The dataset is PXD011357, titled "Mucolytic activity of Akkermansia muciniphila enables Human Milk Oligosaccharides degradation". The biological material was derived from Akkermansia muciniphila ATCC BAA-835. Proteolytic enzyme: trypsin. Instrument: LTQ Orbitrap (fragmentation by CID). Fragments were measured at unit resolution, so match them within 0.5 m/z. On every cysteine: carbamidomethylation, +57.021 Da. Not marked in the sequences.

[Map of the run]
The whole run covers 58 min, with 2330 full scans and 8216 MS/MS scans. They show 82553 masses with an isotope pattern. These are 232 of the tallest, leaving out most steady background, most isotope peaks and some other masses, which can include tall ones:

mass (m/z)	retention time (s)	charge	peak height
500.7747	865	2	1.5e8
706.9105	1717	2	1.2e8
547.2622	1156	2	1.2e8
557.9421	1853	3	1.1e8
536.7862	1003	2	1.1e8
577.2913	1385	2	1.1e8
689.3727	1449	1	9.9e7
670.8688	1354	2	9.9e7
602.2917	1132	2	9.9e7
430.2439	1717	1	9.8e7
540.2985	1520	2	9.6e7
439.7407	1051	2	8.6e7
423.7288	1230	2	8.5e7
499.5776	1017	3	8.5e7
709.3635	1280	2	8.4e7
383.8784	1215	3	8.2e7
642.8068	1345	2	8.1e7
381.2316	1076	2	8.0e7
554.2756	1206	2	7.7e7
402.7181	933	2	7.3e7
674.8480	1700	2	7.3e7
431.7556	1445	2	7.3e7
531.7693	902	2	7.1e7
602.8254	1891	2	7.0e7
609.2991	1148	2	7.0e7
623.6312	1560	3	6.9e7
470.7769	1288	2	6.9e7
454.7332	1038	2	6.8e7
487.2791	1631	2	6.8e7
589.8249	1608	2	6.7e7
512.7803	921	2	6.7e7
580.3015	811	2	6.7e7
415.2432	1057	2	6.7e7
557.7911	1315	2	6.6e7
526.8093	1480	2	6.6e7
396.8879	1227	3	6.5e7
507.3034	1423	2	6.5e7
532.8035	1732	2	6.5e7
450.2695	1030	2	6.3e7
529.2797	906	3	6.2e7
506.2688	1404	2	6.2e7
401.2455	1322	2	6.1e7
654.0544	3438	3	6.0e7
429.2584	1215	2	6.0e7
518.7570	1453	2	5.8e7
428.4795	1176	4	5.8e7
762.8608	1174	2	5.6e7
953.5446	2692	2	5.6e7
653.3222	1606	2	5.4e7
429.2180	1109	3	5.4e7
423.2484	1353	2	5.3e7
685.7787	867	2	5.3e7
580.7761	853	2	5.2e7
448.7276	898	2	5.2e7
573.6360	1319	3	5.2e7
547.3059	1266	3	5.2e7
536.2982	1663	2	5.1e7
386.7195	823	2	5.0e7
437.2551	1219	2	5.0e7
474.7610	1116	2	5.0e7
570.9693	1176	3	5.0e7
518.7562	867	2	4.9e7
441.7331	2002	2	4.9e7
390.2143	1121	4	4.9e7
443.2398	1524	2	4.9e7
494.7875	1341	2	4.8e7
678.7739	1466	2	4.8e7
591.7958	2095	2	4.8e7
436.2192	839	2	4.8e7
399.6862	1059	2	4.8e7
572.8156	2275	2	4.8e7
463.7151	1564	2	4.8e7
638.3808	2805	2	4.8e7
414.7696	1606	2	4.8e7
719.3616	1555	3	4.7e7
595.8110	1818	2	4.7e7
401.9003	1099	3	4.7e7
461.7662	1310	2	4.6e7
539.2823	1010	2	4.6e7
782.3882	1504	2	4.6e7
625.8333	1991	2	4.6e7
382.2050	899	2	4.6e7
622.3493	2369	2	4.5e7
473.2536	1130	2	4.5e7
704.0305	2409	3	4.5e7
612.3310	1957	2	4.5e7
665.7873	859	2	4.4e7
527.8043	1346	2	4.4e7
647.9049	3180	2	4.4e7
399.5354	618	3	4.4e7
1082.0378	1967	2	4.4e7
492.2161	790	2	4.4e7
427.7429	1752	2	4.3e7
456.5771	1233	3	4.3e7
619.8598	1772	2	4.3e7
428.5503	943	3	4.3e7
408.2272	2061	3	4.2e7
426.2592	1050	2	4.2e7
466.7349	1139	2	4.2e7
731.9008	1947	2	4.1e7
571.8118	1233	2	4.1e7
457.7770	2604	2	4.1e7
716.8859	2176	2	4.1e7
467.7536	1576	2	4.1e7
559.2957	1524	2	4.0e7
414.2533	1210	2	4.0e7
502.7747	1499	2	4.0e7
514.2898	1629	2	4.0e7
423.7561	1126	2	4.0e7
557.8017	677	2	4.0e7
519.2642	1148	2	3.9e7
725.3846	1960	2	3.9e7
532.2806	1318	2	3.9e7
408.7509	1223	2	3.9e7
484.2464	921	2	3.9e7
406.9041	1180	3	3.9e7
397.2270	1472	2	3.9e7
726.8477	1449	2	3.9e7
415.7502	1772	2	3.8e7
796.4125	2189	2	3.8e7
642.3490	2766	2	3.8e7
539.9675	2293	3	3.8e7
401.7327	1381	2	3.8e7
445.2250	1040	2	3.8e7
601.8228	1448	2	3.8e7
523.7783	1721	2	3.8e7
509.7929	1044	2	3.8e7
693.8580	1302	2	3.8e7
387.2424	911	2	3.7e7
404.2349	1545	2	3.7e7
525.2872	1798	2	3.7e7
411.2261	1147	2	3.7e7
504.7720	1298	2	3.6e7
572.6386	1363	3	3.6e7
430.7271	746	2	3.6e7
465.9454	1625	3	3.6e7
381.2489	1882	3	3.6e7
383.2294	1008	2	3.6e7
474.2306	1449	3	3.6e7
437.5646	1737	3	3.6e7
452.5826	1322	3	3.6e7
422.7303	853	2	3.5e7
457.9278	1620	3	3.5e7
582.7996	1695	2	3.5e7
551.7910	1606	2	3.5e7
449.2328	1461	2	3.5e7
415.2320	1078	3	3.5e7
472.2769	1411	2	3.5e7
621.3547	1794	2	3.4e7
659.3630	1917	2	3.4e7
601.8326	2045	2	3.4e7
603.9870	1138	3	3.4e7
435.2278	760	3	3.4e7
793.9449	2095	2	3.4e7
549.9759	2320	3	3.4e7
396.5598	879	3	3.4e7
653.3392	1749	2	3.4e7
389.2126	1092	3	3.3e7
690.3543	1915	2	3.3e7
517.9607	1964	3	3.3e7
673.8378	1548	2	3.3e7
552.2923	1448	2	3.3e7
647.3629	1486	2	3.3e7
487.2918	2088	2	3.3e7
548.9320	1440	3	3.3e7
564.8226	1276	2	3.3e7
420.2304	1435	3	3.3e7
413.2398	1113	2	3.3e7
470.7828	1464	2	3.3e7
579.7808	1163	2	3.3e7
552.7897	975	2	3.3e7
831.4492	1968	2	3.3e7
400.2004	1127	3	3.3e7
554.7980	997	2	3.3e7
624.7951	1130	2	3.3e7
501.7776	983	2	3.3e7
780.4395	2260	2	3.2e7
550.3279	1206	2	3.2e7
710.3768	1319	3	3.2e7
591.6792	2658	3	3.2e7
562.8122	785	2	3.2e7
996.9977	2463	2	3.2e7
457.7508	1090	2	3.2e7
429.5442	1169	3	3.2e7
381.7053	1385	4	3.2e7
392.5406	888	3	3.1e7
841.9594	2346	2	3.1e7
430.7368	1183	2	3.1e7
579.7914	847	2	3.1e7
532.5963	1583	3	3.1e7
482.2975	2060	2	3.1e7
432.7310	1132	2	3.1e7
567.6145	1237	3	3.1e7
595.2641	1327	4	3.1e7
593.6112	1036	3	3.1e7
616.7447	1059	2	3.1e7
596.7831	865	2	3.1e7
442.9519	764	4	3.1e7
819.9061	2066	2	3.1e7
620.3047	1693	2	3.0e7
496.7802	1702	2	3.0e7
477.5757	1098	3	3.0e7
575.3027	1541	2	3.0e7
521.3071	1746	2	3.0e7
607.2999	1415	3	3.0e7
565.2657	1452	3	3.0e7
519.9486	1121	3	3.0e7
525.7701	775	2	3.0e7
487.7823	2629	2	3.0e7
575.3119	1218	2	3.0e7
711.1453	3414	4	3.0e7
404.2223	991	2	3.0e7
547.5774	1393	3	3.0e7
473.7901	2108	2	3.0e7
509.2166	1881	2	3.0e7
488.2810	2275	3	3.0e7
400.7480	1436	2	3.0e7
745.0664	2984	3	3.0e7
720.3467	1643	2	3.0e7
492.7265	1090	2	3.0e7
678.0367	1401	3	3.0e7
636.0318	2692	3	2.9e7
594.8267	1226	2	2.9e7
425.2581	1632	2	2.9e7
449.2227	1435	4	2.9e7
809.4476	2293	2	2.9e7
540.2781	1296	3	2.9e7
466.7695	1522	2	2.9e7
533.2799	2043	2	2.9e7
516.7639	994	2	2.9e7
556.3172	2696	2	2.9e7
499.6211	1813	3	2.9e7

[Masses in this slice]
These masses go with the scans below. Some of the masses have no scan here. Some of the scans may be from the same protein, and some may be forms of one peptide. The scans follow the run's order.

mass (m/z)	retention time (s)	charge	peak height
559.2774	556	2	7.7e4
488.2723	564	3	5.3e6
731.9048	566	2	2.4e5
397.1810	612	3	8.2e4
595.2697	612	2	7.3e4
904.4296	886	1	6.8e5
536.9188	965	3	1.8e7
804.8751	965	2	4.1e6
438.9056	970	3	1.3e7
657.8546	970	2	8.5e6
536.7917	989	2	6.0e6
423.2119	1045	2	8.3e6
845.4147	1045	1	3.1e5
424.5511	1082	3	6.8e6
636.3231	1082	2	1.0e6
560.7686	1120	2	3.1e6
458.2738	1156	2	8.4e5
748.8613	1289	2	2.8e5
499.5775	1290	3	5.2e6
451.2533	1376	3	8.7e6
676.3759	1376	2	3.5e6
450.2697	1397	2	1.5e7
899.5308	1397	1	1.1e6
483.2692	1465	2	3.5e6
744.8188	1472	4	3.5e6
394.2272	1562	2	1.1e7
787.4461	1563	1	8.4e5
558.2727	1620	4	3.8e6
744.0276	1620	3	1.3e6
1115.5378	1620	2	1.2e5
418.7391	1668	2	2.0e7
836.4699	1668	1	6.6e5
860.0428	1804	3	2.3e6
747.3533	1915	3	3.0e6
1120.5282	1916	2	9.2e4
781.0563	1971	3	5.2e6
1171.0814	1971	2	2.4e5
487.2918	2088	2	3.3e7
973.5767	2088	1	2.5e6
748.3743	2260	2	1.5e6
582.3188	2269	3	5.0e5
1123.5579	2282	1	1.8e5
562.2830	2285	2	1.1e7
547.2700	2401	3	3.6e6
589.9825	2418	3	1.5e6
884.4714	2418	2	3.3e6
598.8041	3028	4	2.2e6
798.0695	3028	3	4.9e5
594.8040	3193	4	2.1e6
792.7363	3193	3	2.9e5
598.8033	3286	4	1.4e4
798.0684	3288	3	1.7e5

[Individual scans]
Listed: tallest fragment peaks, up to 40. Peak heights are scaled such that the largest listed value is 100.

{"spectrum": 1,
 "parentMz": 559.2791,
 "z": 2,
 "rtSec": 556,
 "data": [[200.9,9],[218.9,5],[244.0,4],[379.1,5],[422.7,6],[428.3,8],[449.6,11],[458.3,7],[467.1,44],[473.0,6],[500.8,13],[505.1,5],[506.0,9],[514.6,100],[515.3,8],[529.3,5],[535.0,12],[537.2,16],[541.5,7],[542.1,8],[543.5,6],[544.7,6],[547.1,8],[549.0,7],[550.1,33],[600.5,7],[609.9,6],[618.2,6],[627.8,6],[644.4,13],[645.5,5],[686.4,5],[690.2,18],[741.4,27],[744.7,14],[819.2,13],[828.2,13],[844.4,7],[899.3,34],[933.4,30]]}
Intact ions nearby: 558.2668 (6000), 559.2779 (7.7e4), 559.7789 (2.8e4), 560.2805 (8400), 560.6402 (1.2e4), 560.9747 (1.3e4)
Best match: AINEGKGASAEA (secure)
Peaks accounted for: 200.9 y2-H2O, 218.9 y2, 428.3 b4, 467.1 b5-H2O or y10(2+), 505.1 y6, 514.6 b11(2+) or y11-H2O(2+), 550.1 precursor-H2O(2+), 690.2 y8, 741.4 b8, 819.2 y9, 828.2 b9, 899.3 b10, 933.4 y10

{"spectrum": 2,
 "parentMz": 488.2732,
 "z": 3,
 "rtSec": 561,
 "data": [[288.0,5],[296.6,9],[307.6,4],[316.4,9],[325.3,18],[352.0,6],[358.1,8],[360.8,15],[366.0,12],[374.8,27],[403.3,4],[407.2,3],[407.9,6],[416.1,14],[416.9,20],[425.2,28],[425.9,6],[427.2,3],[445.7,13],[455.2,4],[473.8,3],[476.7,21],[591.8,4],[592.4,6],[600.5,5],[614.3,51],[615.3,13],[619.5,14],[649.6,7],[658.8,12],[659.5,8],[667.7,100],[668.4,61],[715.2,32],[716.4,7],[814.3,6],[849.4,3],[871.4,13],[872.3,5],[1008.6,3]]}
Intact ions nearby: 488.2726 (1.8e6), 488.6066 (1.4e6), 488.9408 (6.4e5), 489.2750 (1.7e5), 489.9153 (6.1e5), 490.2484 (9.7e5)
Best match: KPASAHGVTPSPSVK (secure)
Peaks accounted for: 296.6 b6(2+), 307.6 y6(2+), 325.3 b7(2+), 358.1 y7(2+), 360.8 y11(3+), 374.8 b8(2+), 416.1 b9-H2O(2+), 425.2 b9(2+), 445.7 y14(3+), 455.2 b5, 473.8 b10(2+), 592.4 b6, 614.3 y6, 615.3 y6 M+1, 619.5 y13(2+), 658.8 b14(2+) or y14-H2O(2+), 667.7 y14(2+), 715.2 y7, 716.4 y7 M+1, 814.3 y8, 849.4 b9, 871.4 y9, 872.3 y9 M+1, 1008.6 y10

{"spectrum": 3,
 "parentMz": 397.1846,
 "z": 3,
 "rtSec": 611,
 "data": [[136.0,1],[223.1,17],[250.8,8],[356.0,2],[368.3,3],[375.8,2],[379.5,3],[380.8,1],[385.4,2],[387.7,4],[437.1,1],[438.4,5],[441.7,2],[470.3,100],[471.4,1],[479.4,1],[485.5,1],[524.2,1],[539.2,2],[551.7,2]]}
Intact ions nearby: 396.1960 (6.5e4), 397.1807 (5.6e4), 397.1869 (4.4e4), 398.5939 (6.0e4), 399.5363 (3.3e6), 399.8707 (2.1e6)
Best match: SYGM(ox)M(ox)DGIKR (probable)
Peaks accounted for: 223.1 a2, 387.7 b7(2+), 441.7 y7(2+), 470.3 y8(2+)

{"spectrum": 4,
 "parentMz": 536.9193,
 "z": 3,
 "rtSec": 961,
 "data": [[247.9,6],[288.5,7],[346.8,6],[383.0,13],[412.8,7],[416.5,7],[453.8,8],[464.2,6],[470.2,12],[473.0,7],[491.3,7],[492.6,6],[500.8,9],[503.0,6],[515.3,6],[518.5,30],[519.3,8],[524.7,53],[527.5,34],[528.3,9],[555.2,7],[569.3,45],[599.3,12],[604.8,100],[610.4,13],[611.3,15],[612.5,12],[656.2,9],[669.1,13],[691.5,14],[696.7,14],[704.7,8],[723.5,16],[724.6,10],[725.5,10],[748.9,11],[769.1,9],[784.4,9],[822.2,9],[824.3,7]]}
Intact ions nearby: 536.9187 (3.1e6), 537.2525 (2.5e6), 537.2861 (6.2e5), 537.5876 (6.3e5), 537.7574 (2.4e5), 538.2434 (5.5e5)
Best match: EAAEATGQYYVNHR (probable)
Peaks accounted for: 518.5 y8(2+), 555.2 b6-H2O, 569.3 y9(2+), 604.8 y10(2+), 704.7 y12(2+)

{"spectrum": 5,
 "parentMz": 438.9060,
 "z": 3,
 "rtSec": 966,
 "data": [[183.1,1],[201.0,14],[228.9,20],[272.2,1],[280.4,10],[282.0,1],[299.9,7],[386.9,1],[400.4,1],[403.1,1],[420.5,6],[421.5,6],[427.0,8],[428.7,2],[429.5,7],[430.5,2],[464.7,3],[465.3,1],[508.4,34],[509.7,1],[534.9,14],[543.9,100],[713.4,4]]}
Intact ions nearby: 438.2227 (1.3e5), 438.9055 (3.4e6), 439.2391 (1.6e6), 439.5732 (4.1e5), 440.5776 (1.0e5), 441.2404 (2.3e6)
Best match: DLASSKPELQAR (secure)
Peaks accounted for: 201.0 a2, 228.9 b2, 299.9 b3, 464.7 y8(2+), 508.4 y9(2+), 534.9 b10(2+) or y10-H2O(2+), 543.9 y10(2+), 713.4 y6

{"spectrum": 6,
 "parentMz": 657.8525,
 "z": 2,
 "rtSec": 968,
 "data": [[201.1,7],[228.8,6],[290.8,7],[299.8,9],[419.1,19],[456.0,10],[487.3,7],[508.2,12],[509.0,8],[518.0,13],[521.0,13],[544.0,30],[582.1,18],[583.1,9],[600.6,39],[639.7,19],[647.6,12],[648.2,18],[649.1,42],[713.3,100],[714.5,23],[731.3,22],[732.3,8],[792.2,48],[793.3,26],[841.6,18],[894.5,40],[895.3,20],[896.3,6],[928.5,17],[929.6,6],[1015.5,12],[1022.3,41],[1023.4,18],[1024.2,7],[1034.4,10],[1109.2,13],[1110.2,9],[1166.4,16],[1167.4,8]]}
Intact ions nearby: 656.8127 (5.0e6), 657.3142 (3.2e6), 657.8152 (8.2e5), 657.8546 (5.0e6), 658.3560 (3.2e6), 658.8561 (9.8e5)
Same neutral mass as scan 5, at another charge and at about the same time. The peaks in common include scan 5's y6, y9(2+) and y10(2+).
Best match: DLASSKPELQAR (secure)
Peaks accounted for: 201.1 a2, 456.0 b5-H2O or y8-H2O(2+), 487.3 y4, 508.2 y9(2+), 544.0 y10(2+), 600.6 y11(2+), 649.1 precursor-H2O(2+), 713.3 y6, 714.5 y6 M+1, 841.6 y7, 928.5 y8, 929.6 y8 M+1, 1015.5 y9

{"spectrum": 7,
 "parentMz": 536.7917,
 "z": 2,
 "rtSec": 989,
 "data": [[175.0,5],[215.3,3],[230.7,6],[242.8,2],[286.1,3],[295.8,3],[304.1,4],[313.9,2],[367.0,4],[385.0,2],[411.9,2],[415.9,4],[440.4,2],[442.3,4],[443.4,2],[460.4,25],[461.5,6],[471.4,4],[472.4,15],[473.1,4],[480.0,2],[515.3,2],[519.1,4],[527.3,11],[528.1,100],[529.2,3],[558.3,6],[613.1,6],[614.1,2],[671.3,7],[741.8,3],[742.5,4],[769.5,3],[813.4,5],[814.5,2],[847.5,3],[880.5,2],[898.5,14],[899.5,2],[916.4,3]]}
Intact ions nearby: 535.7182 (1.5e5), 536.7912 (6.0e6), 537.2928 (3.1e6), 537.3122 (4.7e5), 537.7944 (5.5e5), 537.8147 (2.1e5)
Best match: ELAALDRER (secure)
Peaks accounted for: 175.0 y1, 304.1 y2, 367.0 b4-H2O, 442.3 y3-H2O, 460.4 y3, 461.5 y3 M+1, 472.4 y8(2+), 528.1 precursor-H2O(2+), 558.3 y4-NH3, 671.3 y5-NH3, 769.5 b7, 813.4 y7-NH3, 814.5 y7-NH3 M+1, 880.5 b8-H2O, 898.5 b8, 899.5 b8 M+1

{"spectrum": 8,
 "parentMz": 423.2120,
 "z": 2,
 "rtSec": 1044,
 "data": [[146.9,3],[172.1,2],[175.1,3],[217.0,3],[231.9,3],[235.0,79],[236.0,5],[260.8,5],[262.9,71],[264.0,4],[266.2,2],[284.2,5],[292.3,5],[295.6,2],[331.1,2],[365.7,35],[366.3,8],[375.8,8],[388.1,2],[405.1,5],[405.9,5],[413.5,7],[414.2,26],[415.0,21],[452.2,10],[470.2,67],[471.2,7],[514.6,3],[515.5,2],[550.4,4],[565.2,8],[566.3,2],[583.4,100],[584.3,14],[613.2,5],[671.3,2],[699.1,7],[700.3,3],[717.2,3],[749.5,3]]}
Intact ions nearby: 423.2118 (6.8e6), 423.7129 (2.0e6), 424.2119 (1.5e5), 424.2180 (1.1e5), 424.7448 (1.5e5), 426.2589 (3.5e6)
Best match: DFLGEHK (secure)
Peaks accounted for: 146.9 y1, 235.0 a2, 262.9 b2, 284.2 y2, 365.7 y6(2+), 405.1 a4, 414.2 precursor-H2O(2+), 452.2 y4-H2O, 470.2 y4, 471.2 y4 M+1, 565.2 y5-H2O, 583.4 y5, 584.3 y5 M+1, 699.1 b6, 700.3 b6 M+1

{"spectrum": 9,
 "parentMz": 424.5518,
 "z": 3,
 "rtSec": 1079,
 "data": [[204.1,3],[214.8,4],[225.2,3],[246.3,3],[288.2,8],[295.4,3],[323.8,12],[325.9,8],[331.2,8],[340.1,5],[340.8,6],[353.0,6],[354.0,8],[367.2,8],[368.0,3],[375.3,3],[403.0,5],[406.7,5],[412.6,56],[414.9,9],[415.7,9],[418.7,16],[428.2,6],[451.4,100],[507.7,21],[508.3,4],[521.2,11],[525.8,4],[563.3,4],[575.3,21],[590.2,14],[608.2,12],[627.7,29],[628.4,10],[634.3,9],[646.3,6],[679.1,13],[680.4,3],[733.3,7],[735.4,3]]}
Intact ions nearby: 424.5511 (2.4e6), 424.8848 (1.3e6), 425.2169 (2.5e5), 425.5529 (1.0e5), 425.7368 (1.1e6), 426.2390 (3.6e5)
Best match: QEIPASAFSHGK (secure)
Peaks accounted for: 204.1 y2, 288.2 y5(2+), 323.8 y6(2+), 367.2 y7(2+), 418.7 precursor-H2O(3+), 428.2 y4, 451.4 y9(2+), 507.7 y10(2+), 521.2 b5-H2O, 575.3 y5, 646.3 y6, 733.3 y7

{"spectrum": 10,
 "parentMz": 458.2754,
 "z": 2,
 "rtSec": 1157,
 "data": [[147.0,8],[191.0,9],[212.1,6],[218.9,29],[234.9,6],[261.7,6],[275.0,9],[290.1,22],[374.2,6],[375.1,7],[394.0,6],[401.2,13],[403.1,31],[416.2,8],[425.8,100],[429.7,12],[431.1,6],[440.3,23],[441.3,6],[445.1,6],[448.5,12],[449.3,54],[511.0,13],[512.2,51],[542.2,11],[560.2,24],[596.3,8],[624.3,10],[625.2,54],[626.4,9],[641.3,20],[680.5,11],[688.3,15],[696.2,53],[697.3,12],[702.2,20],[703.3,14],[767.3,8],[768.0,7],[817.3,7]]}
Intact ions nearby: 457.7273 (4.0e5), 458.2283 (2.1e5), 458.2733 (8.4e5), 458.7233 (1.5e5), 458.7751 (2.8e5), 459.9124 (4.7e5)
Best match: GGLQWVKK (secure)
Peaks accounted for: 147.0 y1, 275.0 y2, 374.2 y3, 401.2 y6(2+), 429.7 y7(2+), 449.3 precursor-H2O(2+), 542.2 b5, 560.2 y4, 641.3 b6, 688.3 y5

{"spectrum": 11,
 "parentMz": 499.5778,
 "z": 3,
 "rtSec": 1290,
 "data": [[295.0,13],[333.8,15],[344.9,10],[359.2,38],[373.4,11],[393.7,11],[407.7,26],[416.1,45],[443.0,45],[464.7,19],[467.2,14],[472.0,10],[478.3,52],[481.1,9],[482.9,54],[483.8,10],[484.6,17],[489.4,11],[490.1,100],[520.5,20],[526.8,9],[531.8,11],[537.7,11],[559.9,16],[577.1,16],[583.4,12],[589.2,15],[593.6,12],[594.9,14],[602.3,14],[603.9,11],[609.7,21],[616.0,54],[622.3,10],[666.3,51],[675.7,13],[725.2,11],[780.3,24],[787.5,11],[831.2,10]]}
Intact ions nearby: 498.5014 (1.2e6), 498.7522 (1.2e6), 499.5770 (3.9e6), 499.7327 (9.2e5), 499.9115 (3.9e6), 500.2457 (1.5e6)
Best match: HWHGAQNPQFFK (secure)
Peaks accounted for: 295.0 b5(2+), 333.8 y5(2+), 359.2 b6(2+), 416.1 b7(2+), 464.7 b8(2+), 490.1 y8(2+), 589.2 b5, 602.3 b10(2+), 666.3 y5, 675.7 b11(2+), 780.3 y6, 831.2 b7

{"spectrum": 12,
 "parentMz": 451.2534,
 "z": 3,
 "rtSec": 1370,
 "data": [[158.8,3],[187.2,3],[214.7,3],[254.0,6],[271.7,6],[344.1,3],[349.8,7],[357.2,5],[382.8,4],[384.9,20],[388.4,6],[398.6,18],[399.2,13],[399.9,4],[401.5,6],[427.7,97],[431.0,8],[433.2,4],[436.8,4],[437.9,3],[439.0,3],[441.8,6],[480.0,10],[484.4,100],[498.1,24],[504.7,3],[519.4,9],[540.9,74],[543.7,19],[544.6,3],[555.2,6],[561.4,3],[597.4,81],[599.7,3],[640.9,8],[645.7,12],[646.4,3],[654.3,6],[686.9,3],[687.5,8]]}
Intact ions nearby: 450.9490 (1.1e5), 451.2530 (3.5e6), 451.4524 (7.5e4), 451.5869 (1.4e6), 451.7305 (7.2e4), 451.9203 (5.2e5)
Best match: ASLLLGVHQGNSR (secure)
Peaks accounted for: 158.8 b2, 254.0 b3-H2O, 384.9 b4, 398.6 y11(3+), 399.2 y7(2+), 427.7 y8(2+), 433.2 y4, 484.4 y9(2+), 498.1 b5, 540.9 y10(2+), 555.2 b6, 597.4 y11(2+), 640.9 y12(2+), 654.3 b7

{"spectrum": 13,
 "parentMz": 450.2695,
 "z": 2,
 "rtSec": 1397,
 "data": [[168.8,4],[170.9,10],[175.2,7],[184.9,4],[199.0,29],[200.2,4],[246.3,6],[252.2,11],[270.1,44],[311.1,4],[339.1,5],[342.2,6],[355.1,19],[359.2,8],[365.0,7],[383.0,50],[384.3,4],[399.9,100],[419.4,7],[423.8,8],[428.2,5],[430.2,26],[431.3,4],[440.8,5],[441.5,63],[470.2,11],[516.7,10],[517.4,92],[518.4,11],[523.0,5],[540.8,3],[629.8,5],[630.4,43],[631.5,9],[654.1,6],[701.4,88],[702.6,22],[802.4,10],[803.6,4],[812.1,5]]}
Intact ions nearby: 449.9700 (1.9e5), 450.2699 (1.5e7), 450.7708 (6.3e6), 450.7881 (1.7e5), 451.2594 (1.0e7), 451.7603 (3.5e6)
Best match: TPALSALAR (secure)
Peaks accounted for: 170.9 a2, 175.2 y1, 199.0 b2, 246.3 y2, 252.2 b3-H2O, 270.1 b3, 359.2 y3, 383.0 b4, 399.9 y8(2+), 430.2 y4, 431.3 y4 M+1, 441.5 precursor-H2O(2+), 470.2 b5, 517.4 y5, 518.4 y5 M+1, 630.4 y6, 631.5 y6 M+1, 701.4 y7, 702.6 y7 M+1

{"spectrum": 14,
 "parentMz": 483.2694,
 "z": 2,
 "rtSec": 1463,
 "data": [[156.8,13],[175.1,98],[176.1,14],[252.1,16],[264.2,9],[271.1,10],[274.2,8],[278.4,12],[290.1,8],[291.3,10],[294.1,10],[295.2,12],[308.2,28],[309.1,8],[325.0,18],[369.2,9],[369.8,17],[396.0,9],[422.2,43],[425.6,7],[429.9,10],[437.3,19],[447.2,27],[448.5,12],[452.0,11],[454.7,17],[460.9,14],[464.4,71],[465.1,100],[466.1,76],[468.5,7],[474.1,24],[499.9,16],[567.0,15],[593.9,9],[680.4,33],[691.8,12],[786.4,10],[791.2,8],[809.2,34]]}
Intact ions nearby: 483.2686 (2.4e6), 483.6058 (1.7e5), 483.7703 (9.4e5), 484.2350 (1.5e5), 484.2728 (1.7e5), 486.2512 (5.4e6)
Best match: GVELTGYVK (favoured)
Peaks accounted for: 156.8 b2, 454.7 y8(2+), 466.1 y4, 474.1 precursor-H2O(2+), 499.9 b5, 567.0 y5, 680.4 y6, 809.2 y7

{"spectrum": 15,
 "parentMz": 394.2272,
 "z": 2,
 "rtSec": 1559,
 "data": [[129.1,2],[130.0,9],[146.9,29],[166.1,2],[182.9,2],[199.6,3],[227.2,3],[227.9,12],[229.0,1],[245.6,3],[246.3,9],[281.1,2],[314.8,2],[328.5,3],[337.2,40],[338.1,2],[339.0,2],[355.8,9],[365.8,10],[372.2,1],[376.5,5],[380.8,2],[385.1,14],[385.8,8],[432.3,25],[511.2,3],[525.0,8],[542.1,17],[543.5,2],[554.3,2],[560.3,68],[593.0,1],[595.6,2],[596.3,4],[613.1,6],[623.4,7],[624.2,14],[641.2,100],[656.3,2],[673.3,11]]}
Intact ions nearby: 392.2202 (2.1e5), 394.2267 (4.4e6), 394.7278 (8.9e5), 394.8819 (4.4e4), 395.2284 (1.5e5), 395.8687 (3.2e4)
Relative to scan 10, the neutral mass is about 128.10 Da lighter. Shared peaks include that scan's b5, b6 and y1. Moved by the same mass, divided by the ion's charge: scan 10's y3 to 246.3 (y2 here), y4 to 432.3 (y3 here), y5 to 560.3 (y4 here), y6(2+) to 337.2 (y5(2+) here), y7(2+) to 365.8 (y6(2+) here).
Best match: GGLQWVK (secure)
Peaks accounted for: 130.0 y1-NH3, 146.9 y1, 227.9 b3, 246.3 y2, 337.2 y5(2+), 355.8 b4, 365.8 y6(2+), 385.1 precursor-H2O(2+), 432.3 y3, 525.0 b5-NH3, 542.1 b5, 560.3 y4, 624.2 b6-NH3, 641.2 b6, 656.3 y5-NH3, 673.3 y5

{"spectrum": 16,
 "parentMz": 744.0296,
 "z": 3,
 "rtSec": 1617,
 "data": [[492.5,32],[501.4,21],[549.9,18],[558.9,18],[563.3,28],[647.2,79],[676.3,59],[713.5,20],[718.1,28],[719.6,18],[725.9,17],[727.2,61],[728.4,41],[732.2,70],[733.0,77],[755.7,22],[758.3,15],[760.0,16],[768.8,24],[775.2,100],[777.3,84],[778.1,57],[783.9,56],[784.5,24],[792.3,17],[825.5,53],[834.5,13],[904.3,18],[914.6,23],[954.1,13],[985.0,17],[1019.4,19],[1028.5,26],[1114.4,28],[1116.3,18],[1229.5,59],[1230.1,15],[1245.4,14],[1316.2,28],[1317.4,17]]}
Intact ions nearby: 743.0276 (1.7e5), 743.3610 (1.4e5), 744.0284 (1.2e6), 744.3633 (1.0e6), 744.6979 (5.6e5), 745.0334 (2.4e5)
Best match: NNRFDQPIEDSHTLGTVMR (secure)
Peaks accounted for: 501.4 y9(2+), 558.9 y10(2+), 563.3 y5, 647.2 b5, 676.3 y6, 727.2 b12(2+), 758.3 b6-NH3, 768.8 b13-H2O(2+), 775.2 b6, 777.3 y7, 792.3 y14(2+), 825.5 b14-H2O(2+), 834.5 b14(2+), 904.3 b16-H2O(2+), 914.6 y16-H2O(2+) or y8, 954.1 b17-H2O(2+), 1019.4 b18-H2O(2+), 1028.5 b18(2+), 1114.4 b9, 1229.5 b10, 1245.4 y11

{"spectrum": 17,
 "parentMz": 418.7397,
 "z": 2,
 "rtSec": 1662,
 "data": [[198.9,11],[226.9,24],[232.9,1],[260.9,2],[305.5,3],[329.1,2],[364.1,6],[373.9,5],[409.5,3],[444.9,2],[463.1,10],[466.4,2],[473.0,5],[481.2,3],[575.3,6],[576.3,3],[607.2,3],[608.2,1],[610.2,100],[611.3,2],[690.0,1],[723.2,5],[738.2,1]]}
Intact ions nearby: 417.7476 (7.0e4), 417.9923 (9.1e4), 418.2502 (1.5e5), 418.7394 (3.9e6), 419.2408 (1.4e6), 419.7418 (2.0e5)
Best match: ILFVGCK (secure)
Peaks accounted for: 198.9 a2, 226.9 b2, 305.5 y5(2+), 364.1 y3, 373.9 b3, 409.5 precursor-H2O(2+), 463.1 y4, 473.0 b4, 610.2 y5, 611.3 y5 M+1, 723.2 y6

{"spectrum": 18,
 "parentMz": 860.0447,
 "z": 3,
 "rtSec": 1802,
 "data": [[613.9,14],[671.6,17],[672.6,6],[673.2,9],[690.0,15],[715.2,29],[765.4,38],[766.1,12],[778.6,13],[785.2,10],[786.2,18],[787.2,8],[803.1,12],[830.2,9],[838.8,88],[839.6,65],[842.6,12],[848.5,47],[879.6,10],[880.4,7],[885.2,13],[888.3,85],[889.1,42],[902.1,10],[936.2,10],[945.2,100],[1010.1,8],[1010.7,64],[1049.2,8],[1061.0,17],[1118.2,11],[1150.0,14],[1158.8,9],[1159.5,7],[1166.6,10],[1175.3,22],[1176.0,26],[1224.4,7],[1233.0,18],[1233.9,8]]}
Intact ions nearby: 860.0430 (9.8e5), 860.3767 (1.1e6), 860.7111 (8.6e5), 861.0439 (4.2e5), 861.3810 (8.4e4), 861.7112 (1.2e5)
Best match: IDDNTMIVFTSDNGPHNEGGSDSR (secure)
Peaks accounted for: 613.9 y12(2+), 671.6 y13(2+), 673.2 b6-NH3, 715.2 y14(2+), 765.4 y15(2+), 838.8 y16(2+), 879.6 b16(2+) or y17-H2O(2+), 888.3 y17(2+), 945.2 y18(2+), 1010.7 y19(2+), 1061.0 y20(2+), 1118.2 y21(2+), 1150.0 b22-H2O(2+), 1166.6 y22-H2O(2+), 1175.3 y22(2+), 1233.0 y23(2+)

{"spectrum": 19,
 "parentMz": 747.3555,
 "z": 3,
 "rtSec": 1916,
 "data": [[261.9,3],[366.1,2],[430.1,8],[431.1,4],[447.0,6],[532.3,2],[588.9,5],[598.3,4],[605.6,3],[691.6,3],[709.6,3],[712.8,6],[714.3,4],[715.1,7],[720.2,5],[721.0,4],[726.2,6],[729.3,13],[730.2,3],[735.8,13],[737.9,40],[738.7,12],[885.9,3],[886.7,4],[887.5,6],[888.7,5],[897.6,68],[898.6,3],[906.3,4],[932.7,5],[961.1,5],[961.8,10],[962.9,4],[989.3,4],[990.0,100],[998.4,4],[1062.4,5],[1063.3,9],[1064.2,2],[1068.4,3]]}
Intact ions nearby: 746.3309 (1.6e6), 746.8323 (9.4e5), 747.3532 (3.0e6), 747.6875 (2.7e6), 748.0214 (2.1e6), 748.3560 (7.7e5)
Best match: NM(ox)GGAPDAMVAIGADHEDIAIR (probable)
Peaks accounted for: 430.1 b5-NH3, 447.0 b5, 897.6 y17(2+), 961.8 y19(2+), 990.0 y20(2+), 1063.3 y21(2+)

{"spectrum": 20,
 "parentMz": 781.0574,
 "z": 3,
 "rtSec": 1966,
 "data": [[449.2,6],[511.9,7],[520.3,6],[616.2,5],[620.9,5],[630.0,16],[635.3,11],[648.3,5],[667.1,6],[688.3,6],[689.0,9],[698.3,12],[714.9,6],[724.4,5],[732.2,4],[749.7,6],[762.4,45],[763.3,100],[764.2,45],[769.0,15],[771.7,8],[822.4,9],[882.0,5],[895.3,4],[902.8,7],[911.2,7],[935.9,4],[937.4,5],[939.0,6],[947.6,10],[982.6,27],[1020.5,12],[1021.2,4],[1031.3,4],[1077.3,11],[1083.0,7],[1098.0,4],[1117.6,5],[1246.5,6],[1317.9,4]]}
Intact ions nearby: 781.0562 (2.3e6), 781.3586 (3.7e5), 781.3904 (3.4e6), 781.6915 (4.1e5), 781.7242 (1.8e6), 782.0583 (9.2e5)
Best match: NIKDQVPQTAYSTDLFAACAK (secure)
Peaks accounted for: 449.2 y4, 520.3 y5, 620.9 b11-H2O(2+), 630.0 b11(2+), 698.3 b6, 714.9 b13-H2O(2+), 762.4 y7-H2O, 763.3 y7-NH3, 764.2 y7-NH3 M+1, 822.4 y15(2+), 895.3 y8, 935.9 y17(2+), 982.6 b18(2+), 1098.0 b20(2+), 1246.5 y11

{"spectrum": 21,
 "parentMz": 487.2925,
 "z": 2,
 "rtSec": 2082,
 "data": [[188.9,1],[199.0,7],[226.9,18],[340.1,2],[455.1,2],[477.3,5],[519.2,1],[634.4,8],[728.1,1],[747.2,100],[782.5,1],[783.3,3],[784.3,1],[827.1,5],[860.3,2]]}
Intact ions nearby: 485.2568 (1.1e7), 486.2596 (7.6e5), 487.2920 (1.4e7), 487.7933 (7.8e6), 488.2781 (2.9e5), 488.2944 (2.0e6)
Best match: LILDCIVK (secure)
Peaks accounted for: 199.0 a2, 226.9 b2, 340.1 b3, 455.1 b4, 634.4 y5, 747.2 y6, 827.1 b7, 860.3 y7

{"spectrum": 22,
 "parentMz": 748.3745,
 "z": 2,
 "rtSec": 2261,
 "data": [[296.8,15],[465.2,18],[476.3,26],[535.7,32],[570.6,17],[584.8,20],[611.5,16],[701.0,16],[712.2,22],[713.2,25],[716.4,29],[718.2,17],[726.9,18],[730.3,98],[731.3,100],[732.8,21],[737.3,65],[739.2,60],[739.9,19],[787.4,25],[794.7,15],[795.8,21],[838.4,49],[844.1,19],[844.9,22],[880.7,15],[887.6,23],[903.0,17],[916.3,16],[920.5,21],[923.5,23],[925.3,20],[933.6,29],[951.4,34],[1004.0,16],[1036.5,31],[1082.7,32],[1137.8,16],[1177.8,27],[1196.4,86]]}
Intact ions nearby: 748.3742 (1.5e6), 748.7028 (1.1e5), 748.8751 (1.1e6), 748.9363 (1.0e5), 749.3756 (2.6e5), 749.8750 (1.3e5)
Best match: WLGGMLTNM(ox)STIR (secure)
Peaks accounted for: 476.3 y4, 737.3 y6, 739.2 precursor-H2O(2+), 838.4 y7, 951.4 y8, 1082.7 y9, 1196.4 y11

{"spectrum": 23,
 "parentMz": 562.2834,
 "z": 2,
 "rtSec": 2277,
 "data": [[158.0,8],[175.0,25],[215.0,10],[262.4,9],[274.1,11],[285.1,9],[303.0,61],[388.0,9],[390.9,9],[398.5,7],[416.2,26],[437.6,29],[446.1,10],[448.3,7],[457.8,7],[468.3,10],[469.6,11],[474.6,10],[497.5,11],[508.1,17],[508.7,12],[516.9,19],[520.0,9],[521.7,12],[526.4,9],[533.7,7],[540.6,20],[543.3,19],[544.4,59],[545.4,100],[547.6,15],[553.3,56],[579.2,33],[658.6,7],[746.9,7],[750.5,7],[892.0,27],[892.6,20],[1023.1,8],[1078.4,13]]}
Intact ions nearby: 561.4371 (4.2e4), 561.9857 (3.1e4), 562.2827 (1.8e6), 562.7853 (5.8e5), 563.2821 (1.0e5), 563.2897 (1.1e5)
Best match: ACSFLADLAR (secure)
Peaks accounted for: 158.0 y1-NH3, 175.0 y1, 448.3 b4-H2O, 545.4 y5, 553.3 precursor-H2O(2+), 579.2 b5, 658.6 y6, 892.6 y8

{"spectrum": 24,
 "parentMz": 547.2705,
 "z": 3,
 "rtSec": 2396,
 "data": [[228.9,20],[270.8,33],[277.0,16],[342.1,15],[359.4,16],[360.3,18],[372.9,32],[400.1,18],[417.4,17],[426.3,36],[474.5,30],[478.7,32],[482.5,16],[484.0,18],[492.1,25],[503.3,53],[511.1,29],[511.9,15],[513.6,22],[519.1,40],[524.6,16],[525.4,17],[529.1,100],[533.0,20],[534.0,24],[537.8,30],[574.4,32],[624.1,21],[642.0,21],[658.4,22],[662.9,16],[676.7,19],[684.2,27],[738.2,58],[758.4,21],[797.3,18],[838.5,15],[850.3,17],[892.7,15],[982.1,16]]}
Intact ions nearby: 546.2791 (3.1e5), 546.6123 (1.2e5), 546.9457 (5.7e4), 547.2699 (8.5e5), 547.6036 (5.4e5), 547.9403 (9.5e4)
Best match: CLDKACSFLADLAR (outside chance)
Peaks accounted for: 359.4 y3, 474.5 y4, 492.1 b8(2+), 658.4 y6, 684.2 y12(2+)

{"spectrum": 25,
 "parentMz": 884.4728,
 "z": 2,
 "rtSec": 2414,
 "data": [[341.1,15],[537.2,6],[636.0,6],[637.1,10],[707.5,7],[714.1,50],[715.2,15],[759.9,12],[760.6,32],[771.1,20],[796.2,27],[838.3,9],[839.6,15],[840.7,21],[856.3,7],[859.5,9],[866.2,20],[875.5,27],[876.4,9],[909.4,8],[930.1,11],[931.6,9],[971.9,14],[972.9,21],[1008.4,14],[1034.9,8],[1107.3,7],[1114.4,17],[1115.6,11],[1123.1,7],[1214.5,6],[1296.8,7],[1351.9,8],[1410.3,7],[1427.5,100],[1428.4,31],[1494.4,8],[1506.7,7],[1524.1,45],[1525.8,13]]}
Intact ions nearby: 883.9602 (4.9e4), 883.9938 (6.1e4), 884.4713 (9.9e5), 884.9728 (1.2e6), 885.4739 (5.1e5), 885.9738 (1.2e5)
Best match: LNIPVCVLVDTNADPK (probable)
Peaks accounted for: 341.1 b3, 537.2 b5, 714.1 y13(2+), 760.6 y7, 771.1 y14(2+), 796.2 b7, 859.5 y8, 875.5 precursor-H2O(2+), 909.4 b8, 1008.4 b9, 1214.5 y11-NH3, 1427.5 y13, 1428.4 y13 M+1, 1506.7 b14-H2O

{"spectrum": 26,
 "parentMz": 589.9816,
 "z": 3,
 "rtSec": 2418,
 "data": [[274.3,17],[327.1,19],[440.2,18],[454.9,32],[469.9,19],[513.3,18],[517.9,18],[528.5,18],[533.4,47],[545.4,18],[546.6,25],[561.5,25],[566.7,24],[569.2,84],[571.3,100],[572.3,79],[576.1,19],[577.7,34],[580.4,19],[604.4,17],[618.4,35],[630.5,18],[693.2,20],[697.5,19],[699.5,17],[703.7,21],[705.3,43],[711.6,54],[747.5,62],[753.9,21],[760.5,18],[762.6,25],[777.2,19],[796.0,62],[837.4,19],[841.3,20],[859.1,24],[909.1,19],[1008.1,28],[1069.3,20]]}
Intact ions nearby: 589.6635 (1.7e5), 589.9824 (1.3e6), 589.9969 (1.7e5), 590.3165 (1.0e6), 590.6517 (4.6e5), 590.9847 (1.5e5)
Same neutral mass as scan 25, in a different charge state and at about the same time. The peaks in common include scan 25's b7, b8, b9 and y8.
Best match: LNIPVCVLVDTNADPK (probable)
Peaks accounted for: 454.9 b8(2+), 705.3 b13(2+), 753.9 b14-H2O(2+), 762.6 b14(2+), 796.0 b7, 859.1 y8, 909.1 b8, 1008.1 b9

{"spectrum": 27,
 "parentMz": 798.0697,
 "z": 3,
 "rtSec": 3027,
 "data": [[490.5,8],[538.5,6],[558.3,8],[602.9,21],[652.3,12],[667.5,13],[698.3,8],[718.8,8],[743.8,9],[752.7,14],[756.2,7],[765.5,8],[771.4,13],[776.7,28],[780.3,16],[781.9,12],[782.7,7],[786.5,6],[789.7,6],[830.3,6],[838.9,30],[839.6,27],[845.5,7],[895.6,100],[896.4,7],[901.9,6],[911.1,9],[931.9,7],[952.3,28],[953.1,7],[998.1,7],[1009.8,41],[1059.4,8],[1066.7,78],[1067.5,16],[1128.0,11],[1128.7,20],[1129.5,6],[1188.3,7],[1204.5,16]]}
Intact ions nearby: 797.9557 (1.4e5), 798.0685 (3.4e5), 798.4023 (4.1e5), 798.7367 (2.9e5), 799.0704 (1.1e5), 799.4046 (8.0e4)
Best match: M(ox)INDLINQMVEAGVHLGHQTR (secure)
Peaks accounted for: 538.5 y10(2+), 602.9 y11(2+), 652.3 y12(2+), 698.3 b6-H2O, 781.9 y14(2+), 838.9 y15(2+), 895.6 y16(2+), 952.3 y17(2+), 1009.8 y18(2+), 1066.7 y19(2+), 1204.5 y11

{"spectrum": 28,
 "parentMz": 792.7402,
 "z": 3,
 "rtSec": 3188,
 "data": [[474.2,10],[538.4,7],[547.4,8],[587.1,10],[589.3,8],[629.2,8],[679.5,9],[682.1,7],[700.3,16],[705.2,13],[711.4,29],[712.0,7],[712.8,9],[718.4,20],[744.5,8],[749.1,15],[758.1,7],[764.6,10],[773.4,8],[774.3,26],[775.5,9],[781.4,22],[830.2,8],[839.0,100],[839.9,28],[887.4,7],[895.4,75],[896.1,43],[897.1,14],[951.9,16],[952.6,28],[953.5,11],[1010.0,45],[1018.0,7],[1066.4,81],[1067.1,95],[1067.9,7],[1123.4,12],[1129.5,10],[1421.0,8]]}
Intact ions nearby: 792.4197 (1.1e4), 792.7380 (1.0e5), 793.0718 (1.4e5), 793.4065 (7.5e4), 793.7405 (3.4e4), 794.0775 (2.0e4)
Against scan 27, this peptide measures about 15.99 Da lighter. Shared peaks include that scan's y10(2+), y15(2+), y16(2+), y17(2+), y18(2+) and y19(2+).
Best match: MINDLINQMVEAGVHLGHQTR (secure)
Peaks accounted for: 474.2 b4, 538.4 y10(2+), 587.1 b10(2+) or b5, 700.3 b6, 711.4 y6, 718.4 y13(2+), 749.1 y20(3+), 839.0 y15(2+), 895.4 y16(2+), 951.9 y17(2+), 1010.0 y18(2+), 1066.4 y19(2+), 1123.4 y20(2+)

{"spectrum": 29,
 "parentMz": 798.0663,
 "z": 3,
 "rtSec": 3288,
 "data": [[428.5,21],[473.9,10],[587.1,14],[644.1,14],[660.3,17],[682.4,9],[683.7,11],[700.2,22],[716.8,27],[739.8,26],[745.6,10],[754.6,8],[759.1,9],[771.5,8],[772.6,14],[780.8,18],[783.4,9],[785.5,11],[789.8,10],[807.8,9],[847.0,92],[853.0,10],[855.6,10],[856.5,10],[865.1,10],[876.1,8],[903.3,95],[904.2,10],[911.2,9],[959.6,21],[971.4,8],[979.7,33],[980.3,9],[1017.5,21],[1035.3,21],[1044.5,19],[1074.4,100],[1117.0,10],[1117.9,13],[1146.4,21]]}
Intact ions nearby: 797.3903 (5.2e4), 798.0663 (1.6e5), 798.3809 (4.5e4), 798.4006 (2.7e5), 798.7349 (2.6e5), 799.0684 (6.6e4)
Compared with scan 28, this peptide measures about 15.98 Da heavier. Moved by the same mass, divided by the ion's charge: scan 28's y15(2+) to 847.0, y16(2+) to 903.3, y18(2+) to 1017.5, y19(2+) to 1074.4, y20(3+) to 754.6.
Best match: MINDLINQM(ox)VEAGVHLGHQTR (probable)
Peaks accounted for: 587.1 b5, 682.4 b6-H2O, 716.8 y19(3+) or y13-H2O(2+), 754.6 y20(3+), 789.8 y14(2+), 847.0 y15(2+), 903.3 y16(2+), 1017.5 y18(2+), 1074.4 y19(2+)

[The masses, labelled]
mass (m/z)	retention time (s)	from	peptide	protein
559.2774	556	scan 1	AINEGKGASAEA	rpsB
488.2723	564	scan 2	KPASAHGVTPSPSVK	Sulfatase (B2UNH7)
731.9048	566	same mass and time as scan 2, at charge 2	KPASAHGVTPSPSVK	Sulfatase (B2UNH7)
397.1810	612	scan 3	SYGM(ox)M(ox)DGIKR	Sulfatase (B2UNH7)
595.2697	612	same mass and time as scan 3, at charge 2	SYGM(ox)M(ox)DGIKR	Sulfatase (B2UNH7)
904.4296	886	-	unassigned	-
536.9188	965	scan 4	EAAEATGQYYVNHR	rpsB
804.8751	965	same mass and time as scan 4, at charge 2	EAAEATGQYYVNHR	rpsB
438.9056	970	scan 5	DLASSKPELQAR	Sulfatase (B2UNH7)
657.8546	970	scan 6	DLASSKPELQAR	Sulfatase (B2UNH7)
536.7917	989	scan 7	ELAALDRER	rpsB
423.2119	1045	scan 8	DFLGEHK	Sulfatase (B2UNH7)
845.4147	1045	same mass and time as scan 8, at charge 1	DFLGEHK	Sulfatase (B2UNH7)
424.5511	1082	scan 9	QEIPASAFSHGK	Sulfatase (B2UNH7)
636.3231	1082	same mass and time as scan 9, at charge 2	QEIPASAFSHGK	Sulfatase (B2UNH7)
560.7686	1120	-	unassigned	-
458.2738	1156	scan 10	GGLQWVKK	Sulfatase (B2UNH7)
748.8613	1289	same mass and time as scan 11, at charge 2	HWHGAQNPQFFK	Sulfatase (B2UNH7)
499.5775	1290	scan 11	HWHGAQNPQFFK	Sulfatase (B2UNH7)
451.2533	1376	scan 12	ASLLLGVHQGNSR	Sulfatase (B2UNH7)
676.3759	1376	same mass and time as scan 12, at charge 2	ASLLLGVHQGNSR	Sulfatase (B2UNH7)
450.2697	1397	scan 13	TPALSALAR	Sulfatase (B2UNH7)
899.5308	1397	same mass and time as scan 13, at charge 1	TPALSALAR	Sulfatase (B2UNH7)
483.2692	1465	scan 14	GVELTGYVK (uncertain)	Sulfatase (B2UNH7), if the peptide is right
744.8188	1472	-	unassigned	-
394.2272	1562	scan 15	GGLQWVK	Sulfatase (B2UNH7)
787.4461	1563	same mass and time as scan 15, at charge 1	GGLQWVK	Sulfatase (B2UNH7)
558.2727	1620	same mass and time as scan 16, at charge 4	NNRFDQPIEDSHTLGTVMR	Sulfatase (B2UNH7)
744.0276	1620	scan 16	NNRFDQPIEDSHTLGTVMR	Sulfatase (B2UNH7)
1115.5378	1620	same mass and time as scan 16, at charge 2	NNRFDQPIEDSHTLGTVMR	Sulfatase (B2UNH7)
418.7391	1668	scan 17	ILFVGCK	rpsB
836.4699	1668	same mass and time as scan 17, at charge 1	ILFVGCK	rpsB
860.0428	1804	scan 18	IDDNTMIVFTSDNGPHNEGGSDSR	Sulfatase (B2UNH7)
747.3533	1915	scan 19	NM(ox)GGAPDAMVAIGADHEDIAIR	rpsB
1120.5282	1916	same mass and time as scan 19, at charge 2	NM(ox)GGAPDAMVAIGADHEDIAIR	rpsB
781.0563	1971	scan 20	NIKDQVPQTAYSTDLFAACAK	Sulfatase (B2UNH7)
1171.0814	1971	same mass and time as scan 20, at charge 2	NIKDQVPQTAYSTDLFAACAK	Sulfatase (B2UNH7)
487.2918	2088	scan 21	LILDCIVK	rpsB
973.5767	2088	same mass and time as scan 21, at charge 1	LILDCIVK	rpsB
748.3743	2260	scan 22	WLGGMLTNM(ox)STIR	rpsB
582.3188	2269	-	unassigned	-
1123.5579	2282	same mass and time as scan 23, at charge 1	ACSFLADLAR	rpsB
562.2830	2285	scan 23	ACSFLADLAR	rpsB
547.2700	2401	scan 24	CLDKACSFLADLAR (only a guess)	rpsB, if the peptide is right
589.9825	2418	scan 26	LNIPVCVLVDTNADPK	rpsB
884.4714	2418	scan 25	LNIPVCVLVDTNADPK	rpsB
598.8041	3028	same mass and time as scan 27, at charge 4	M(ox)INDLINQMVEAGVHLGHQTR	rpsB
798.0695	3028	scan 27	M(ox)INDLINQMVEAGVHLGHQTR	rpsB
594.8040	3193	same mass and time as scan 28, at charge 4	MINDLINQMVEAGVHLGHQTR	rpsB
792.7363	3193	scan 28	MINDLINQMVEAGVHLGHQTR	rpsB
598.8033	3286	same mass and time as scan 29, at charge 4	MINDLINQM(ox)VEAGVHLGHQTR	rpsB
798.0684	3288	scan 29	MINDLINQM(ox)VEAGVHLGHQTR	rpsB

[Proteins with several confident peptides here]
- Scans 1, 4, 7, 17, 19, 21, 22, 23, 25, 26, 27, 28 and 29: 10 peptides of Small ribosomal subunit protein uS2 (rpsB, B2UPX6). These scans cover residues 1-21, 53-62, 67-73, 82-108, 133-141, 153-174, 179-194 and 212-231 of its 231 residues. Scan 24 may belong here too.
- Scans 2, 3, 5, 6, 8, 9, 10, 11, 12, 13, 15, 16, 18 and 20: 13 peptides of Sulfatase (Amuc_0451, B2UNH7). These scans cover residues 74-82, 102-114, 118-136, 206-226, 271-278, 338-383, 469-475, 518-529, 586-600 and 705-716 of its 719 residues. Scan 14 may belong here too.